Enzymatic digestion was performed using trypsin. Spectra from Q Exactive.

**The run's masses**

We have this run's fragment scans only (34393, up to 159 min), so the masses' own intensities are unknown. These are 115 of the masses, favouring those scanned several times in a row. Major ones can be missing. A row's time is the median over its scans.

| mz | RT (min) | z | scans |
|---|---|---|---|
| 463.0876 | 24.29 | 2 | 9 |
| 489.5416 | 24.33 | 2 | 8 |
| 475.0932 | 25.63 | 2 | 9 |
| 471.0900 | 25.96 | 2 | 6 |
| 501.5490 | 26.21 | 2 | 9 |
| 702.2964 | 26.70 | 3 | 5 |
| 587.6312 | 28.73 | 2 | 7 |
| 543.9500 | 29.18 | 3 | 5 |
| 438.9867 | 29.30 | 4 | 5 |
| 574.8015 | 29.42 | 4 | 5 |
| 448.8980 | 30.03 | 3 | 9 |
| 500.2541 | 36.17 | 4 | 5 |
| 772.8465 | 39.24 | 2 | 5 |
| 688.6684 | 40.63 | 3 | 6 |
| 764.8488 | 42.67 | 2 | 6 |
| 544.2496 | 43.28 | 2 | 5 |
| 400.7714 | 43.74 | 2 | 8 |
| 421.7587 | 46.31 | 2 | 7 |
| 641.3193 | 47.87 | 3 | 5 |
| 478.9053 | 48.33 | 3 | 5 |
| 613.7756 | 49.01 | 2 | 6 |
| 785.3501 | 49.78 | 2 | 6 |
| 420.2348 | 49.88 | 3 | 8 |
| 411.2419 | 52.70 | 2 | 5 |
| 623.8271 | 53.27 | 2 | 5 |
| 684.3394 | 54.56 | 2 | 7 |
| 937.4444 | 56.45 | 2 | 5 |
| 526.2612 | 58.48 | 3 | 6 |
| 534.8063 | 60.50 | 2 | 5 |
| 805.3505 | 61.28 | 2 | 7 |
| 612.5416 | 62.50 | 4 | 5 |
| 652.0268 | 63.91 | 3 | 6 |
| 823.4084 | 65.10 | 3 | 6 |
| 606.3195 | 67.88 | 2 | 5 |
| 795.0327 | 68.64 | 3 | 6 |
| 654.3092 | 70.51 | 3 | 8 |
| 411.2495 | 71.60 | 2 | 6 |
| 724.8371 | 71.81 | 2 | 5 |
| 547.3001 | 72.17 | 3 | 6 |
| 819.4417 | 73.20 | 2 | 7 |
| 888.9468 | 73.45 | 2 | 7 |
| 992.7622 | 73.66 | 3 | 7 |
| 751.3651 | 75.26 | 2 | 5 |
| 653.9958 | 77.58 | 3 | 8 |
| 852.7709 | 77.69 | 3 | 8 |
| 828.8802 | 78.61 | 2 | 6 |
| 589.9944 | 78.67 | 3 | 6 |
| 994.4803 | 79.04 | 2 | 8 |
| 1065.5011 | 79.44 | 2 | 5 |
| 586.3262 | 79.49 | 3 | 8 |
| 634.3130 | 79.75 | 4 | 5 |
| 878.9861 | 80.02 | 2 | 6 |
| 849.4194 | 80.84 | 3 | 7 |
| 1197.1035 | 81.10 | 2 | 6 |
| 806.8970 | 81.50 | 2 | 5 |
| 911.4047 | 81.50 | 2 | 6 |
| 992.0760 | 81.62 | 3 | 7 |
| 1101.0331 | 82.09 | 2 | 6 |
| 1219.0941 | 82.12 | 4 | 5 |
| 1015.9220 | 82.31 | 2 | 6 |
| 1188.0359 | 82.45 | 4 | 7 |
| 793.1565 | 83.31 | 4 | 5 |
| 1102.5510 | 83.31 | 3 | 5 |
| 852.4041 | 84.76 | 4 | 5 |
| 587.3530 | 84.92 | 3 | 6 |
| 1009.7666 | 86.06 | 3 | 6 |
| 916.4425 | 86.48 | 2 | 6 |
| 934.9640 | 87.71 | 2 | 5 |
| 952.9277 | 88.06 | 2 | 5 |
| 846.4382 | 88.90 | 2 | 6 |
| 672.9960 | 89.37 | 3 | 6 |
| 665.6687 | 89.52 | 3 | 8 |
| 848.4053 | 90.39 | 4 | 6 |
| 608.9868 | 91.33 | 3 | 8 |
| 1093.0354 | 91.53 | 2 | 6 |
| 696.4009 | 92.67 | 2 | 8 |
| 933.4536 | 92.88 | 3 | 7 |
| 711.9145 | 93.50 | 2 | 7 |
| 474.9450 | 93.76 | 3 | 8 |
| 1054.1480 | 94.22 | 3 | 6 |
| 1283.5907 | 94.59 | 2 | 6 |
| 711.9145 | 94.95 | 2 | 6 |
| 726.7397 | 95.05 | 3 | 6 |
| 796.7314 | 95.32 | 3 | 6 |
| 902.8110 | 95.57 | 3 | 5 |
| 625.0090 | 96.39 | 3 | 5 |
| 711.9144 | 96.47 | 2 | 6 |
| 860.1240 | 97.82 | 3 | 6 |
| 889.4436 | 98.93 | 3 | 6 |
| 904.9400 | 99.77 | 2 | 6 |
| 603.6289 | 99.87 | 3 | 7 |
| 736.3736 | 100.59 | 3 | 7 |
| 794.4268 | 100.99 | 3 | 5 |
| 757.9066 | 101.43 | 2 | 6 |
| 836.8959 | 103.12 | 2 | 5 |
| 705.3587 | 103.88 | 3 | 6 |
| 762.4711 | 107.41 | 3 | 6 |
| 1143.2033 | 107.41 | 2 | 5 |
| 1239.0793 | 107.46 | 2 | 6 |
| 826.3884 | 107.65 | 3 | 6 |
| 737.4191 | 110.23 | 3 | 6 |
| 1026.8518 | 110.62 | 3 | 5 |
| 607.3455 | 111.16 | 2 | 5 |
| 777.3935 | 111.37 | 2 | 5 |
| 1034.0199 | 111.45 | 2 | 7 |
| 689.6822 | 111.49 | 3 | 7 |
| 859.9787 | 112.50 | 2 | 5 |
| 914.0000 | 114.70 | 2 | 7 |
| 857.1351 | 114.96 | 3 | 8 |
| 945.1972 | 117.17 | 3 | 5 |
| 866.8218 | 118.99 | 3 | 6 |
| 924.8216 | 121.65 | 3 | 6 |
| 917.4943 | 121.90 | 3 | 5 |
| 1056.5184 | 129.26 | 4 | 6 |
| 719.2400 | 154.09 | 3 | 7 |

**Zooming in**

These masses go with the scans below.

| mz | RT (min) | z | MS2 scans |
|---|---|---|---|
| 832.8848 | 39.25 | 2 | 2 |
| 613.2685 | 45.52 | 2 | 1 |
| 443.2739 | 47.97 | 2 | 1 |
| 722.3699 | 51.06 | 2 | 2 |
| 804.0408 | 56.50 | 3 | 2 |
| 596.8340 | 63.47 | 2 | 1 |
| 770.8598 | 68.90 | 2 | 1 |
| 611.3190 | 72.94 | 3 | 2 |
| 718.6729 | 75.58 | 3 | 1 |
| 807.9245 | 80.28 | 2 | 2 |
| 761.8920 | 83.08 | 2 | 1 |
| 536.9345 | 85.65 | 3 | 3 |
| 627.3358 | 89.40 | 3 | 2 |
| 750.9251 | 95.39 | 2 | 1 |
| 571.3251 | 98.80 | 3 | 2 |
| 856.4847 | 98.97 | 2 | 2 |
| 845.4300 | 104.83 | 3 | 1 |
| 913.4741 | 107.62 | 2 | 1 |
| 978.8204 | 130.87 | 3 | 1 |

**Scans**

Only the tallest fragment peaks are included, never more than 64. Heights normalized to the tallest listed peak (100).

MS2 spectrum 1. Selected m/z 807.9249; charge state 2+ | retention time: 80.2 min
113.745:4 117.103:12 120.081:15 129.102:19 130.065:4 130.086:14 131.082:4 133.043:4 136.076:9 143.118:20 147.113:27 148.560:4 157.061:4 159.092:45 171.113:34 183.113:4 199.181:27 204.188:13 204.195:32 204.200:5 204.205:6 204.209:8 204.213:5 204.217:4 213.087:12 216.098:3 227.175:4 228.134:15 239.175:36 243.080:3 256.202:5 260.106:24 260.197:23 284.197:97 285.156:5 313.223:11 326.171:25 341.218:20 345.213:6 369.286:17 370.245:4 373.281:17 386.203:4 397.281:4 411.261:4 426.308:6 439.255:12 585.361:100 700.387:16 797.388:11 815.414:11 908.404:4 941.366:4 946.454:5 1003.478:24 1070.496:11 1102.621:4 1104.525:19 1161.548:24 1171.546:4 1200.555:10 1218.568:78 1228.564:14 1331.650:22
Fragment ions:
y1 147.113
y2 260.197
y3 373.281
y5 585.361
y6 700.387
y7 815.414
y8 946.454
y9 1003.478
y10 1104.525
y11 1161.548
y12 1218.568
y13 1331.650
b2 171.113
b3 284.197
b4 397.281
y1-H2O 129.102
y1-NH3 130.086
y12-H2O 1200.555
a2 143.118
a3 256.202
a4 369.286
internal-II-CO 199.181
internal-DP 213.087
internal-GGT 216.098
internal-II 227.175
internal-IGG 228.134
internal-PDI 326.171
internal-GIIG 341.218
internal-PDIL 439.255
First choice: IGIIGGTGMDDPDILK
Assignment confidence: 0.99

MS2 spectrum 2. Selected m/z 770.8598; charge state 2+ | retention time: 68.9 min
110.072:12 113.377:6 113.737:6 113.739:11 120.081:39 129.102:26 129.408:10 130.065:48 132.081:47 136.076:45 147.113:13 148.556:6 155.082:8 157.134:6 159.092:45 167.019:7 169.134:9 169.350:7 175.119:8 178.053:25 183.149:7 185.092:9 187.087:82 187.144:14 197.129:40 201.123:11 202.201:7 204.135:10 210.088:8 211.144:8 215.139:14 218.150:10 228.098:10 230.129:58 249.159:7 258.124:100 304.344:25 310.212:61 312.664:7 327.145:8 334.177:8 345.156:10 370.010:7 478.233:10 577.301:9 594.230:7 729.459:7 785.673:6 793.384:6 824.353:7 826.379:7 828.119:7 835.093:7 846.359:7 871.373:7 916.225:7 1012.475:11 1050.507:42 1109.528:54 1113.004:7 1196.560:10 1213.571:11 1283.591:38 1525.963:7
Fragment ions:
y1 147.113
y2 218.150
y4 478.233
y5 577.301
y9 1012.475
y10 1109.528
y11 1196.560
y12 1283.591
b2 258.124
b3 345.156
y1-H2O 129.102
y2-NH3 201.123
y7-H2O 793.384
b3-H2O 327.145
a2 230.129
internal-SFV 334.177
immonium F 120.081
immonium W 159.092
First choice: AWSSPSNSFVEMAK
Assignment confidence: 0.99

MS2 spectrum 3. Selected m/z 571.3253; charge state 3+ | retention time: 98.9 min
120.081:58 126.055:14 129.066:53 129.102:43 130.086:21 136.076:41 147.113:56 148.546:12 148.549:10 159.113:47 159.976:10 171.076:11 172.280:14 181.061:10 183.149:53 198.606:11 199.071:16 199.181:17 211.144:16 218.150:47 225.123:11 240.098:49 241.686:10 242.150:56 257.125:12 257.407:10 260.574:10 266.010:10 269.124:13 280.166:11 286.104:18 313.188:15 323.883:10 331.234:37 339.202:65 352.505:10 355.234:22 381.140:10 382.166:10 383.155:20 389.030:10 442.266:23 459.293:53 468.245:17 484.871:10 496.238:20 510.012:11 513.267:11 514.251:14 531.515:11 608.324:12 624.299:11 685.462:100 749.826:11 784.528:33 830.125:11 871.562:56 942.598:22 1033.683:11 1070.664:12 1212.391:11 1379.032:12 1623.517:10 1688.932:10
Fragment ions:
y1 147.113
y2 218.150
y3 331.234
y4 459.293
y6 685.462
y7 784.528
y8 871.562
y9 942.598
y10 1070.664
b5 514.251
y1-H2O 129.102
y1-NH3 130.086
y4-NH3 442.266
b2-H2O 199.071
b3-H2O 286.104
b4-H2O 383.155
b5-H2O 496.238
b6-H2O 624.299
internal-QLA 313.188
internal-PLQ 339.202
internal-LLQ 355.234
First choice: ESSPLQQASVLLQLAK
Assignment confidence: 0.99

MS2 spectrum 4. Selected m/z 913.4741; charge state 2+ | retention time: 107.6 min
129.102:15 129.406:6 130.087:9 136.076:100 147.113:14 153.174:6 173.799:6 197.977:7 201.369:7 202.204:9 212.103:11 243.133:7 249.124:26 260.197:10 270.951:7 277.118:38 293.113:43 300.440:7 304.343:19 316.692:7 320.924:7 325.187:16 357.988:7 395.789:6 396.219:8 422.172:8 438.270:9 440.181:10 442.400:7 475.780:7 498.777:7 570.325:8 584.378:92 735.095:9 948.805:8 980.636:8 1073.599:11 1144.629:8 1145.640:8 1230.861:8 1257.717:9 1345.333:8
Fragment ions:
y1 147.113
y2 260.197
y5 584.378
y9 1073.599
y10 1144.629
y11 1257.717
b2 277.118
b3 440.181
y1-H2O 129.102
y1-NH3 130.087
b3-H2O 422.172
a2 249.124
internal-PN 212.103
internal-EI 243.133
internal-YE 293.113
internal-IPN 325.187
internal-IPNI 438.270
immonium Y 136.076
y10 13C 1145.640
First choice: EFYEIANDFIPNILK
Assignment confidence: 0.99

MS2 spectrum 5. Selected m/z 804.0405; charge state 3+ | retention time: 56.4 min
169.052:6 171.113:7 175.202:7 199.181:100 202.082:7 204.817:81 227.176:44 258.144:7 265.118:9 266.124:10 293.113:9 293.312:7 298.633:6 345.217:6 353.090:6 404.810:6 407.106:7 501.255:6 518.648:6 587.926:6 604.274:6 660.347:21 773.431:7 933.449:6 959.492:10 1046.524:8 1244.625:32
Fragment ions:
y5 660.347
y6 773.431
y8 959.492
y9 1046.524
y11 1244.625
b2 227.176
y2-NH3 258.144
a2 199.181
internal-NS 202.082
internal-YE-CO 265.118
internal-HQ 266.124
internal-YE 293.113
First choice: IIYETDDDNSPTSGEITFHQK
Assignment confidence: 0.90

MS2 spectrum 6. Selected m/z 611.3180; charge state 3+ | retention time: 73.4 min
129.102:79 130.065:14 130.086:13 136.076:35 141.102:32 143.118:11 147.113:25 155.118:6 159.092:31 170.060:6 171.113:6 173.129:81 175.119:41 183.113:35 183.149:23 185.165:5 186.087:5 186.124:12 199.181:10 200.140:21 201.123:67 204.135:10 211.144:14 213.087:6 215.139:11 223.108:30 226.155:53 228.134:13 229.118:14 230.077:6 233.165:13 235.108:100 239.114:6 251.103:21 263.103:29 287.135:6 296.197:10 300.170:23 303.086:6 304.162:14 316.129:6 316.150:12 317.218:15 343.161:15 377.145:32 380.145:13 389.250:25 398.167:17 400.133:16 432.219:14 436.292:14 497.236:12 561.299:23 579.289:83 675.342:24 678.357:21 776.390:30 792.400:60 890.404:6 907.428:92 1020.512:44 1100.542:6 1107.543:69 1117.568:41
Fragment ions:
y1 175.119
y3 389.250
y5 561.299
y6 675.342
y7 776.390
y8 907.428
y9 1020.512
y10 1117.568
b2 263.103
b3 377.145
y3-H2O^2+ 186.124
y8-NH3 890.404
y10-NH3 1100.542
a2 235.108
internal-LPKP 436.292
First choice: DFNLPKPIMTNGDLTR
Assignment confidence: 0.99

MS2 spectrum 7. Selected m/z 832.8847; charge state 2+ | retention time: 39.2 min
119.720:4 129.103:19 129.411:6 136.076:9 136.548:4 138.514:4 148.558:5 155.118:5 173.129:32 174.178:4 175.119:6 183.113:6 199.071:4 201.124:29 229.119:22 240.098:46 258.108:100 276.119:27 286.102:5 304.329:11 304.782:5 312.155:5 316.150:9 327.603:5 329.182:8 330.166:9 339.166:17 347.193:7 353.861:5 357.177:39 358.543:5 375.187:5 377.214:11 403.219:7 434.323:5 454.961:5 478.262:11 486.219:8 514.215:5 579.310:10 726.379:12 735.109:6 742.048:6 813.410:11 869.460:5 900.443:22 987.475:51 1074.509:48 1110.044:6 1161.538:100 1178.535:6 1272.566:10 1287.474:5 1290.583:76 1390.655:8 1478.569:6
Fragment ions:
y1 175.119
y3 377.214
y4 478.262
y5 579.310
y6 726.379
y7 813.410
y8 900.443
y9 987.475
y10 1074.509
y11 1161.538
y12 1290.583
b3 276.119
b4 375.187
y12-H2O 1272.566
b3-H2O 258.108
b4-H2O 357.177
b5-H2O 486.219
a4 347.193
internal-TV-CO 173.129
internal-TV-H2O 183.113
internal-TV 201.124
internal-VE 229.119
internal-TVE-H2O 312.155
internal-VES 316.150
internal-TVE 330.166
First choice: SSTVESSSSSFTTTTR
Assignment confidence: 0.99

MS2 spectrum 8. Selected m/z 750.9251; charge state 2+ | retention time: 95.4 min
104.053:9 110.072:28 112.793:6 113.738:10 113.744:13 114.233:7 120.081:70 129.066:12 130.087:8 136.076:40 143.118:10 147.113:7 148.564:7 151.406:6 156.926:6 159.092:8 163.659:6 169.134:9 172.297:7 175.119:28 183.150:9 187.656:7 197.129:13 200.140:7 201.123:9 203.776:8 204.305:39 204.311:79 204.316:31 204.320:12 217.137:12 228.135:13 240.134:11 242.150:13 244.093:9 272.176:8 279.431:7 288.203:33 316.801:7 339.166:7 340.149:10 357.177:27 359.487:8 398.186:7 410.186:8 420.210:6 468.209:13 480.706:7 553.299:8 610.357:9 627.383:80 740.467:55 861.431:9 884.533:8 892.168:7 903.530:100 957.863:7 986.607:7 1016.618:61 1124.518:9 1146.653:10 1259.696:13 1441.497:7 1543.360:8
Fragment ions:
y1 175.119
y2 288.203
y5 627.383
y6 740.467
y7 903.530
y8 1016.618
y10 1259.696
b2 129.066
b3 242.150
y5-NH3 610.357
b4-NH3 339.166
b5-NH3 468.209
internal-LN-CO 200.140
internal-LN 228.135
internal-NE 244.093
internal-LNE 357.177
immonium Y 136.076
First choice: GALNELYLPLELR
Assignment confidence: 0.99

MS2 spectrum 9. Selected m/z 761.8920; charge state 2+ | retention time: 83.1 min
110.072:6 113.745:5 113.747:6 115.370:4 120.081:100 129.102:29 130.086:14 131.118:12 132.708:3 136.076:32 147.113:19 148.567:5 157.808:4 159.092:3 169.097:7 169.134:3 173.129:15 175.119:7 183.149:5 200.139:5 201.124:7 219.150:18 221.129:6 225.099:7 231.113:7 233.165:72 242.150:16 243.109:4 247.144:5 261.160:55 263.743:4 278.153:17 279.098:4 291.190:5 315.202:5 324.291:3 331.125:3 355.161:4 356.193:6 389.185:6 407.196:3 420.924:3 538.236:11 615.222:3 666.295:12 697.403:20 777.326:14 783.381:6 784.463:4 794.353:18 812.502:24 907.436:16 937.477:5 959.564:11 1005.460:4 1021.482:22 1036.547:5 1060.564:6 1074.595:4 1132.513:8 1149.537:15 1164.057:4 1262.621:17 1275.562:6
Fragment ions:
y1 147.113
y2 278.153
y3 407.196
y4 538.236
y5 666.295
y6 794.353
y7 907.436
y8 1021.482
y9 1149.537
y10 1262.621
b2 261.160
y1-H2O 129.102
y1-NH3 130.086
y3-H2O 389.185
y6-NH3 777.326
y9-NH3 1132.513
a2 233.165
internal-LQ 242.150
internal-QN 243.109
internal-LQN 356.193
immonium F 120.081
First choice: FLLQNIQQMEMK
Assignment confidence: 0.99

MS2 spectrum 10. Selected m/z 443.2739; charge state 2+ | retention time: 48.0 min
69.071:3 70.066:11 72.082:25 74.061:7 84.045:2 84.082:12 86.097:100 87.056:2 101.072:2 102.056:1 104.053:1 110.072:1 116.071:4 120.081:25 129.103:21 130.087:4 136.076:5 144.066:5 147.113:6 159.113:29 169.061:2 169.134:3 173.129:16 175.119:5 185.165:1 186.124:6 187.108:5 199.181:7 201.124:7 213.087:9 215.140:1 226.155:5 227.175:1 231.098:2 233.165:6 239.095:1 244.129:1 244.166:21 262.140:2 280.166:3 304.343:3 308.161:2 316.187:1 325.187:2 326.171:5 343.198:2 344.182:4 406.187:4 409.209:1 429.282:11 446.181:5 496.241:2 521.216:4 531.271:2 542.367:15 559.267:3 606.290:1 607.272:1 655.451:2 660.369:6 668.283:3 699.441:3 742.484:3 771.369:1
Fragment ions:
y1 147.113
y2 244.166
y4 429.282
y5 542.367
y6 655.451
y7 742.484
b1 144.066
b2 231.098
b3 344.182
y1-H2O 129.103
y1-NH3 130.087
y2-H2O 226.155
b2-H2O 213.087
b3-H2O 326.171
a1 116.071
a3 316.187
internal-SL-CO 173.129
internal-GK 186.124
internal-LL-CO 199.181
internal-SL 201.124
internal-LL 227.175
immonium P 70.066
immonium T 74.061
immonium K-NH3 84.082
immonium L/I 86.097
First choice: (ac)-TSLLGKPK
Assignment confidence: 0.99

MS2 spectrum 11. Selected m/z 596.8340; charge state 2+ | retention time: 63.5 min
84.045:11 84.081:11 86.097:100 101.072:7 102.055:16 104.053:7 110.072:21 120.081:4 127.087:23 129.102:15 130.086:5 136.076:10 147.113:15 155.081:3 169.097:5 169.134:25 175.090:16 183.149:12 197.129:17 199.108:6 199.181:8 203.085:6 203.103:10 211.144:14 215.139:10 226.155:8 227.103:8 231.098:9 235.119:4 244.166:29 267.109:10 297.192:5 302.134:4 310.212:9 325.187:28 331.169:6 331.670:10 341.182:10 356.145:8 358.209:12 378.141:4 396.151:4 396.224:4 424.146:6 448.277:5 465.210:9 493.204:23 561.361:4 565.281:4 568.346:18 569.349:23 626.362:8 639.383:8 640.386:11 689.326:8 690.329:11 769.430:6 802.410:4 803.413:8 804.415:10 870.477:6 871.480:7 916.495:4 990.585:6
Fragment ions:
y1 147.113
y4 448.277
y5 561.361
y9 990.585
b2 203.085
y1-H2O 129.102
y1-NH3 130.086
a2 175.090
immonium Q-NH3 84.045
immonium K-NH3 84.081
immonium L/I 86.097
immonium Q 101.072
immonium M 104.053
First choice: AMSTQLITSIK
Assignment confidence: 0.90

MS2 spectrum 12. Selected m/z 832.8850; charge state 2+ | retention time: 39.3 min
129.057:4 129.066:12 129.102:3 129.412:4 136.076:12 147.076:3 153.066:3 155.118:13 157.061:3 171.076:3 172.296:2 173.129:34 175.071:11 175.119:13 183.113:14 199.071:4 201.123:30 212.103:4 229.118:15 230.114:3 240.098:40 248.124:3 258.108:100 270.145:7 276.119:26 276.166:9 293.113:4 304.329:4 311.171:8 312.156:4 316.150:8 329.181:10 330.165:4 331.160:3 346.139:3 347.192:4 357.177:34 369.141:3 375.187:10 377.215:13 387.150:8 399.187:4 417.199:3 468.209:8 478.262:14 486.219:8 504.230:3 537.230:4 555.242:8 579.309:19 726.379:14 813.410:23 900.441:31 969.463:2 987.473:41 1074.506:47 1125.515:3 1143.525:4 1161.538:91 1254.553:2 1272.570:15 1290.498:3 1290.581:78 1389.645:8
The same precursor as scan 7 and at about the same time. Shared peaks include scan 7's y5, y6, y7, y8, y9, y10, y11 and y12.
Fragment ions:
y1 175.119
y2 276.166
y3 377.215
y4 478.262
y5 579.309
y6 726.379
y7 813.410
y8 900.441
y9 987.473
y10 1074.506
y11 1161.538
y12 1290.581
y13 1389.645
b2 175.071
b3 276.119
b4 375.187
b5 504.230
y9-H2O 969.463
y11-H2O 1143.525
y12-H2O 1272.570
b2-H2O 157.061
b3-H2O 258.108
b4-H2O 357.177
b5-H2O 486.219
a2 147.076
a3 248.124
a4 347.192
internal-TV-CO 173.129
internal-TV-H2O 183.113
internal-TV 201.123
internal-VE 229.118
internal-TVE-H2O 312.156
internal-VES 316.150
internal-TVE 330.165
internal-STVE 417.199
First choice: SSTVESSSSSFTTTTR
Assignment confidence: 0.99

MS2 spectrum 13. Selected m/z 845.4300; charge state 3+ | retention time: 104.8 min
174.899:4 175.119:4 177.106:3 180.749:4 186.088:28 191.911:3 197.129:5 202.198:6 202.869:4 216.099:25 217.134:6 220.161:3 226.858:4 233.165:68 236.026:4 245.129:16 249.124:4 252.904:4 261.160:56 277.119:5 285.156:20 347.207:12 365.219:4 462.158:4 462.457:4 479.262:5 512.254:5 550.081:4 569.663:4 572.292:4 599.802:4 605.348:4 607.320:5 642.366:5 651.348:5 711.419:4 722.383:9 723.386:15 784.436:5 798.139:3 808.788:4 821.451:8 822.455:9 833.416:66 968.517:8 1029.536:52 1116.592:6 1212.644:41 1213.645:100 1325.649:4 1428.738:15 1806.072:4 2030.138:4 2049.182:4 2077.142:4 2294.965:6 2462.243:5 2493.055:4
Fragment ions:
y4 479.262
y5 607.320
y7 833.416
y9 1029.536
y22 2462.243
b2 186.088
b3 285.156
First choice: ANVM(ox)LLAAEFEDALPVPEQGQFK at M+1
Assignment confidence: 0.60
Lower-ranked matches: ANVMLLAAEFEDALP(ox)VPEQGQFK at M+1 (0.30)
The site of the modification is ambiguous.

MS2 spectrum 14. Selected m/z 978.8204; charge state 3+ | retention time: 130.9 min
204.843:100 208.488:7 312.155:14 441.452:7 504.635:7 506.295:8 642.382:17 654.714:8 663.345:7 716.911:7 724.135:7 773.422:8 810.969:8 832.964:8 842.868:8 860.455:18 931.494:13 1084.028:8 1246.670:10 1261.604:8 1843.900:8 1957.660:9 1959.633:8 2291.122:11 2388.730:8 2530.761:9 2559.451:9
Fragment ions:
y6 642.382
y7 773.422
y8 860.455
y9 931.494
y12 1246.670
First choice: DDLLC(cam)HFGASMISGLATTLASMPVDIAK
Assignment confidence: 0.60

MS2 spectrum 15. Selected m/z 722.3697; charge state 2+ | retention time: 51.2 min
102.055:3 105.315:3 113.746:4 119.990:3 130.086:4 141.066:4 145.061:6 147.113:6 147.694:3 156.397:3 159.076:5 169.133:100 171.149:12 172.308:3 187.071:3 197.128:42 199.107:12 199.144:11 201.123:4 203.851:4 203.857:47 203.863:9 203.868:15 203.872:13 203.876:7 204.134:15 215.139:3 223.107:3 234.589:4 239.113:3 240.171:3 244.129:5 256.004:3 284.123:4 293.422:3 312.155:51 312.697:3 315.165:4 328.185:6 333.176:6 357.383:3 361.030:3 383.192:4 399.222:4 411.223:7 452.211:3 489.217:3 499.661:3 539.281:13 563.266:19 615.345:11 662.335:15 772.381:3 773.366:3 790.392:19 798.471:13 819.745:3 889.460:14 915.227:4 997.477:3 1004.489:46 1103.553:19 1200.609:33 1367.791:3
Fragment ions:
y1 147.113
y2 204.134
y3 333.176
y5 563.266
y6 662.335
y7 790.392
y8 889.460
y9 1004.489
y10 1103.553
y11 1200.609
b2 145.061
b3 244.129
y1-NH3 130.086
y3-H2O 315.165
y7-H2O 772.381
y7-NH3 773.366
internal-PVD 312.155
internal-VPVD 411.223
internal-PVDVQ 539.281
immonium E 102.055
First choice: SGVPVDVQVTEEGK
Assignment confidence: 0.99

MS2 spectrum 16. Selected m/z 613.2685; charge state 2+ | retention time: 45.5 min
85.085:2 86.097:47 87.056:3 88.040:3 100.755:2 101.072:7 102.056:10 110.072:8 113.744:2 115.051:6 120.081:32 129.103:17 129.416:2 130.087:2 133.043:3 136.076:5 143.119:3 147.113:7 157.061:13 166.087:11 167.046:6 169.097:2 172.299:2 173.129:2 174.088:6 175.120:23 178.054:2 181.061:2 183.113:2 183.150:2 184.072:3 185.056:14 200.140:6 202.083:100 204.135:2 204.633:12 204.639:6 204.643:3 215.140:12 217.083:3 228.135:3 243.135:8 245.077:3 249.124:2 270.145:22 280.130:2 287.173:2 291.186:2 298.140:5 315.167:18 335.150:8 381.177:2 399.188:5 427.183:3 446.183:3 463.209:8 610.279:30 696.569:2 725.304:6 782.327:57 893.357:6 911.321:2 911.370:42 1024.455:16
Fragment ions:
y1 175.120
y2 335.150
y3 463.209
y4 610.279
y5 725.304
y6 782.327
y7 911.370
y8 1024.455
b2 202.083
b3 315.167
y3-NH3 446.183
y7-H2O 893.357
b2-H2O 184.072
b2-NH3 185.056
b3-NH3 298.140
b4-NH3 427.183
a2 174.088
a3 287.173
internal-NL-CO 200.140
internal-LE-CO 215.140
internal-NL 228.135
internal-LE 243.135
immonium L/I 86.097
immonium N 87.056
immonium D 88.040
immonium Q 101.072
immonium E 102.056
immonium F 120.081
immonium C(cam) 133.043
First choice: SNLEGDFQC(cam)R
Assignment confidence: 0.99

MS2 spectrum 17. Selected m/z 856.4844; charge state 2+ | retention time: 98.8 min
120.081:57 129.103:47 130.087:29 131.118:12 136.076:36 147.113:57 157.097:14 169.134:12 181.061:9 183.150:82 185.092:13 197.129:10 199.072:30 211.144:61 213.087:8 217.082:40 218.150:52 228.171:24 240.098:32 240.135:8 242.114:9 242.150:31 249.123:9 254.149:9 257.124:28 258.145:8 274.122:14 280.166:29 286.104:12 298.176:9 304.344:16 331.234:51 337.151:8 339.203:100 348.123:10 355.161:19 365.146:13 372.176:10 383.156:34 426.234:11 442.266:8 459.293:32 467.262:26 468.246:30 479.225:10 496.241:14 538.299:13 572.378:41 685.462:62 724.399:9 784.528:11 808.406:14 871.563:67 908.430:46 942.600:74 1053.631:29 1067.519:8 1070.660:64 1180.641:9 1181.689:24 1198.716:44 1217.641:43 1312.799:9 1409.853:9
The same neutral mass as scan 3, at another charge and at about the same time. Recurring here: that scan's y2, y3, y4, y6, y7, y8, y9 and y10.
Fragment ions:
y1 147.113
y2 218.150
y3 331.234
y4 459.293
y5 572.378
y6 685.462
y7 784.528
y8 871.563
y9 942.600
y10 1070.660
y11 1198.716
b2 217.082
y1-H2O 129.103
y1-NH3 130.087
y4-NH3 442.266
y10-NH3 1053.631
y11-NH3 1181.689
b2-H2O 199.072
b3-H2O 286.104
b4-H2O 383.156
b5-H2O 496.241
internal-SP-CO 157.097
internal-PL-CO 183.150
internal-SP 185.092
internal-PL 211.144
internal-ASV-H2O 240.135
internal-LQ 242.150
internal-QQ 257.124
internal-ASV 258.145
internal-SPL-H2O 280.166
internal-SPL 298.176
internal-PLQ 339.203
internal-SPLQ 426.234
internal-PLQQ 467.262
internal-PLQQA 538.299
First choice: ESSPLQQASVLLQLAK
Assignment confidence: 0.99

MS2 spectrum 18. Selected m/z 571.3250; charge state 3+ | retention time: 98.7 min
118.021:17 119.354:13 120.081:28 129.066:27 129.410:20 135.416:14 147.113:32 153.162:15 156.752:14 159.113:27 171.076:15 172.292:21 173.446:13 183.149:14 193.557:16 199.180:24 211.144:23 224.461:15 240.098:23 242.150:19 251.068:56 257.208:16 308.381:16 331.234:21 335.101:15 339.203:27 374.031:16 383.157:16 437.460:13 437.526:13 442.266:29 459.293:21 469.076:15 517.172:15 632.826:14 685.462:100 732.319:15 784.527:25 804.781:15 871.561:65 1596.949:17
Same precursor as scan 3 and at about the same time. Shared peaks include scan 3's y1, y3, y4, y6, y7 and y8.
Fragment ions:
y1 147.113
y3 331.234
y4 459.293
y6 685.462
y7 784.527
y8 871.561
y4-NH3 442.266
b4-H2O 383.157
internal-PLQ 339.203
First choice: ESSPLQQASVLLQLAK
Assignment confidence: 0.90

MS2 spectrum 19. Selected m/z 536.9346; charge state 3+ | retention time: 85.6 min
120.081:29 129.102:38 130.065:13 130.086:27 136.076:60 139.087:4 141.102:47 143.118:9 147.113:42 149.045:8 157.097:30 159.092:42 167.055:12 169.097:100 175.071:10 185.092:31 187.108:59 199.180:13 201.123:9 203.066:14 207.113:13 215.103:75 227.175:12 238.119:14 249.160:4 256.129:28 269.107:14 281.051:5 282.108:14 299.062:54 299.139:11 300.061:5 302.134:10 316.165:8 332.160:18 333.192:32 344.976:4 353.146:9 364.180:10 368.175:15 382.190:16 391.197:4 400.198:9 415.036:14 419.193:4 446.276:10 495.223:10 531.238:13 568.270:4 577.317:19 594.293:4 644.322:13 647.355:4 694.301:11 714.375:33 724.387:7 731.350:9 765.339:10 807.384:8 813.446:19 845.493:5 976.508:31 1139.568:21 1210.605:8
Fragment ions:
y1 147.113
y2 333.192
y3 446.276
y4 577.317
y5 714.375
y6 813.446
y7 976.508
y8 1139.568
y9 1210.605
b2 215.103
b3 302.134
y1-H2O 129.102
y1-NH3 130.086
y2-NH3 316.165
a2 187.108
internal-PA-CO 141.102
internal-SP-CO 157.097
internal-PA 169.097
internal-DS-CO 175.071
internal-SP 185.092
internal-DS 203.066
internal-SPA-H2O 238.119
internal-SPA 256.129
internal-HM 269.107
internal-PAY 332.160
internal-VHM 368.175
internal-HMI 382.190
internal-YVH 400.198
internal-SPAY 419.193
internal-PAYY 495.223
internal-YVHM 531.238
internal-HMIW 568.270
internal-PAYYV 594.293
internal-PAYYVH 731.350
immonium Y 136.076
immonium W 159.092
First choice: VDSPAYYVHMIWK
Assignment confidence: 0.99

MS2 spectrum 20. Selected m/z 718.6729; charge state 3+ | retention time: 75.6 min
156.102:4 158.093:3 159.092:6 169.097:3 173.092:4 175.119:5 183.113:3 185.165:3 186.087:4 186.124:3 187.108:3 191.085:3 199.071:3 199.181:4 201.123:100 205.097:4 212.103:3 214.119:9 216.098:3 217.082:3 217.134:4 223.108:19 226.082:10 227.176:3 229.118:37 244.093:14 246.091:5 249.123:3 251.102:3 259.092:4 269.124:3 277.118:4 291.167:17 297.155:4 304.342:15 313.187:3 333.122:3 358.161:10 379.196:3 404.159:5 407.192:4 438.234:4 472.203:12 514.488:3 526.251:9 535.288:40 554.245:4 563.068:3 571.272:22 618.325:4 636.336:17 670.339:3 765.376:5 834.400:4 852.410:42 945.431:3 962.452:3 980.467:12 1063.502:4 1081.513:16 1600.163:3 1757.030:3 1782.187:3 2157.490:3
Fragment ions:
y3 291.167
y4 438.234
y5 535.288
y6 636.336
y7 765.376
y8 852.410
y9 980.467
y10 1081.513
b2 229.118
b3 358.161
b4 472.203
b5 571.272
b6 670.339
y6-H2O 618.325
y8-H2O 834.400
y9-H2O 962.452
y10-H2O 1063.502
b5-NH3 554.245
a2 201.123
internal-NA-CO 158.093
internal-VS-H2O 169.097
internal-AT 173.092
internal-NA 186.087
internal-NV-CO 186.124
internal-VS 187.108
internal-SE-H2O 199.071
internal-FG 205.097
internal-NV 214.119
internal-QS 216.098
internal-SE 217.082
internal-EN-H2O 226.082
internal-EN 244.093
internal-MN 246.091
internal-NVV 313.187
internal-SMN 333.122
internal-SMNA 404.159
First choice: DLENVVSMNATQSETPFGSK
Assignment confidence: 0.99

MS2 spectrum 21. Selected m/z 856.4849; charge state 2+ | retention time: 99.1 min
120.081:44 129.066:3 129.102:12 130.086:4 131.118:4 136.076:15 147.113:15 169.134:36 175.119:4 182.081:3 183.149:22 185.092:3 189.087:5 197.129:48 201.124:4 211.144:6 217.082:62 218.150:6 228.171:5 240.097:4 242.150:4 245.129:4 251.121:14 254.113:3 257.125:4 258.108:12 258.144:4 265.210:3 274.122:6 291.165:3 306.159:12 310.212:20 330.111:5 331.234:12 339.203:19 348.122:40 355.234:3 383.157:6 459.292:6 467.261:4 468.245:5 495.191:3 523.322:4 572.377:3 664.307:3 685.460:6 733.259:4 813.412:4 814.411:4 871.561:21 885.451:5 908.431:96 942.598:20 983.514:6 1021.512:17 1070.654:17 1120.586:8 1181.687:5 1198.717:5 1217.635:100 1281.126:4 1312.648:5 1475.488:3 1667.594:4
The same precursor as scan 17 and at about the same time. Shared peaks include scan 17's y3, y4, y5, y6, y8, y9, y10 and y11.
Fragment ions:
y1 147.113
y2 218.150
y3 331.234
y4 459.292
y5 572.377
y6 685.460
y8 871.561
y9 942.598
y10 1070.654
y11 1198.717
b2 217.082
y1-H2O 129.102
y1-NH3 130.086
y2-NH3 201.124
y11-NH3 1181.687
b4-H2O 383.157
a2 189.087
internal-ASV 258.144
internal-PLQ 339.203
internal-LLQ 355.234
internal-PLQQ 467.261
First choice: ESSPLQQASVLLQLAK
Assignment confidence: 0.99

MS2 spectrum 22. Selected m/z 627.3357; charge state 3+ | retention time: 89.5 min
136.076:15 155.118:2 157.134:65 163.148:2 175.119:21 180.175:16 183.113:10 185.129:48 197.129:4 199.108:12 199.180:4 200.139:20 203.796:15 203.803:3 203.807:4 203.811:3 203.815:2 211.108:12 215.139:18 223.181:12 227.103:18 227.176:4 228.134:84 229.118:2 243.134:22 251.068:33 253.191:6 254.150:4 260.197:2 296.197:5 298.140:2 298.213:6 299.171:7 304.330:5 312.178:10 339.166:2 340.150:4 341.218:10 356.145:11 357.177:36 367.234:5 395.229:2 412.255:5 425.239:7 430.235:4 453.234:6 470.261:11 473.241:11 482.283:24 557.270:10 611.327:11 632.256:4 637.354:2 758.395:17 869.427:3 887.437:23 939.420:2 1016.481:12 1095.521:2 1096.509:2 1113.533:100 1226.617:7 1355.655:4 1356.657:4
Fragment ions:
y1 175.119
y2 312.178
y4 482.283
y5 611.327
y6 758.395
y7 887.437
y8 1016.481
y9 1113.533
y9^2+ 557.270
y10 1226.617
y11 1355.655
b2 185.129
b3 298.213
b4 412.255
y7-H2O 869.427
y9-H2O 1095.521
y9-NH3 1096.509
b4-NH3 395.229
b6-NH3 637.354
a2 157.134
internal-PE-CO 199.108
internal-LI-CO 199.180
internal-IN-CO 200.139
internal-LE-CO 215.139
internal-PE 227.103
internal-LI 227.176
internal-IN 228.134
internal-LE 243.134
internal-NLE-H2O 339.166
internal-LIN 341.218
internal-PEE 356.145
internal-NLE 357.177
internal-INLE 470.261
internal-PEEFE 632.256
y11 13C 1356.657
First choice: ALINLEIPEEFEGIHR
Assignment confidence: 0.99

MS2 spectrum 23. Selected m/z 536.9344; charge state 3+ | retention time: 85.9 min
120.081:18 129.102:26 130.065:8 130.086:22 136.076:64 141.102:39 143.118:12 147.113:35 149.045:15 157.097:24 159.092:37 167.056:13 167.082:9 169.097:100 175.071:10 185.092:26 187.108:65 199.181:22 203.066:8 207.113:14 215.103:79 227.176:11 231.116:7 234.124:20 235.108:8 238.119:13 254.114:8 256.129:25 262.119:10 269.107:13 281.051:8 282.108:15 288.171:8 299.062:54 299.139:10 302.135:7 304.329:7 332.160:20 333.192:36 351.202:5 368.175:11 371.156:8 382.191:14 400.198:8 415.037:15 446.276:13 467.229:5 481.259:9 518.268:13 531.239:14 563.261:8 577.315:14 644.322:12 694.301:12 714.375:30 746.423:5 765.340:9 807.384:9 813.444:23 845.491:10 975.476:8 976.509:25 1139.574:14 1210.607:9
Same precursor as scan 19 and at about the same time. Recurring here: that scan's y2, y3, y4, y5, y6, y7, y8 and y9.
Fragment ions:
y1 147.113
y2 333.192
y3 446.276
y4 577.315
y5 714.375
y6 813.444
y7 976.509
y8 1139.574
y9 1210.607
b2 215.103
b3 302.135
y1-H2O 129.102
y1-NH3 130.086
a2 187.108
internal-SPA-H2O 238.119
internal-SPA 256.129
internal-PAY 332.160
internal-VHM 368.175
internal-DSPA 371.156
internal-HMI 382.191
internal-YVH 400.198
internal-VHMI 481.259
internal-YVHM 531.239
internal-YYVH 563.261
immonium Y 136.076
immonium W 159.092
First choice: VDSPAYYVHMIWK
Assignment confidence: 0.99

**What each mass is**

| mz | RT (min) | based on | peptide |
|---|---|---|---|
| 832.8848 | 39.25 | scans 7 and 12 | SSTVESSSSSFTTTTR |
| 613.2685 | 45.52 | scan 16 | SNLEGDFQC(cam)R |
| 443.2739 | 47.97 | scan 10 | (ac)-TSLLGKPK |
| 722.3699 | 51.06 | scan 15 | SGVPVDVQVTEEGK |
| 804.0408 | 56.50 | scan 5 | IIYETDDDNSPTSGEITFHQK |
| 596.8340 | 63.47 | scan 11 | AMSTQLITSIK |
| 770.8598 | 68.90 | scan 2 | AWSSPSNSFVEMAK |
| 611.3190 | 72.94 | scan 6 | DFNLPKPIMTNGDLTR |
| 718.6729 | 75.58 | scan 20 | DLENVVSMNATQSETPFGSK |
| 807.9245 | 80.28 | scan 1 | IGIIGGTGMDDPDILK |
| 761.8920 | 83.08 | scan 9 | FLLQNIQQMEMK |
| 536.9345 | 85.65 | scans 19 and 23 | VDSPAYYVHMIWK |
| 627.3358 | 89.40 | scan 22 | ALINLEIPEEFEGIHR |
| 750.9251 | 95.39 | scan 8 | GALNELYLPLELR |
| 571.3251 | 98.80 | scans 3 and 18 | ESSPLQQASVLLQLAK |
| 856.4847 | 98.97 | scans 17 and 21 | ESSPLQQASVLLQLAK |
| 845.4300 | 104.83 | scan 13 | ANVM(ox)LLAAEFEDALPVPEQGQFK at M+1 (site uncertain) |
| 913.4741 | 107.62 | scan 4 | EFYEIANDFIPNILK |
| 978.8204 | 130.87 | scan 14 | DDLLC(cam)HFGASMISGLATTLASMPVDIAK (uncertain) |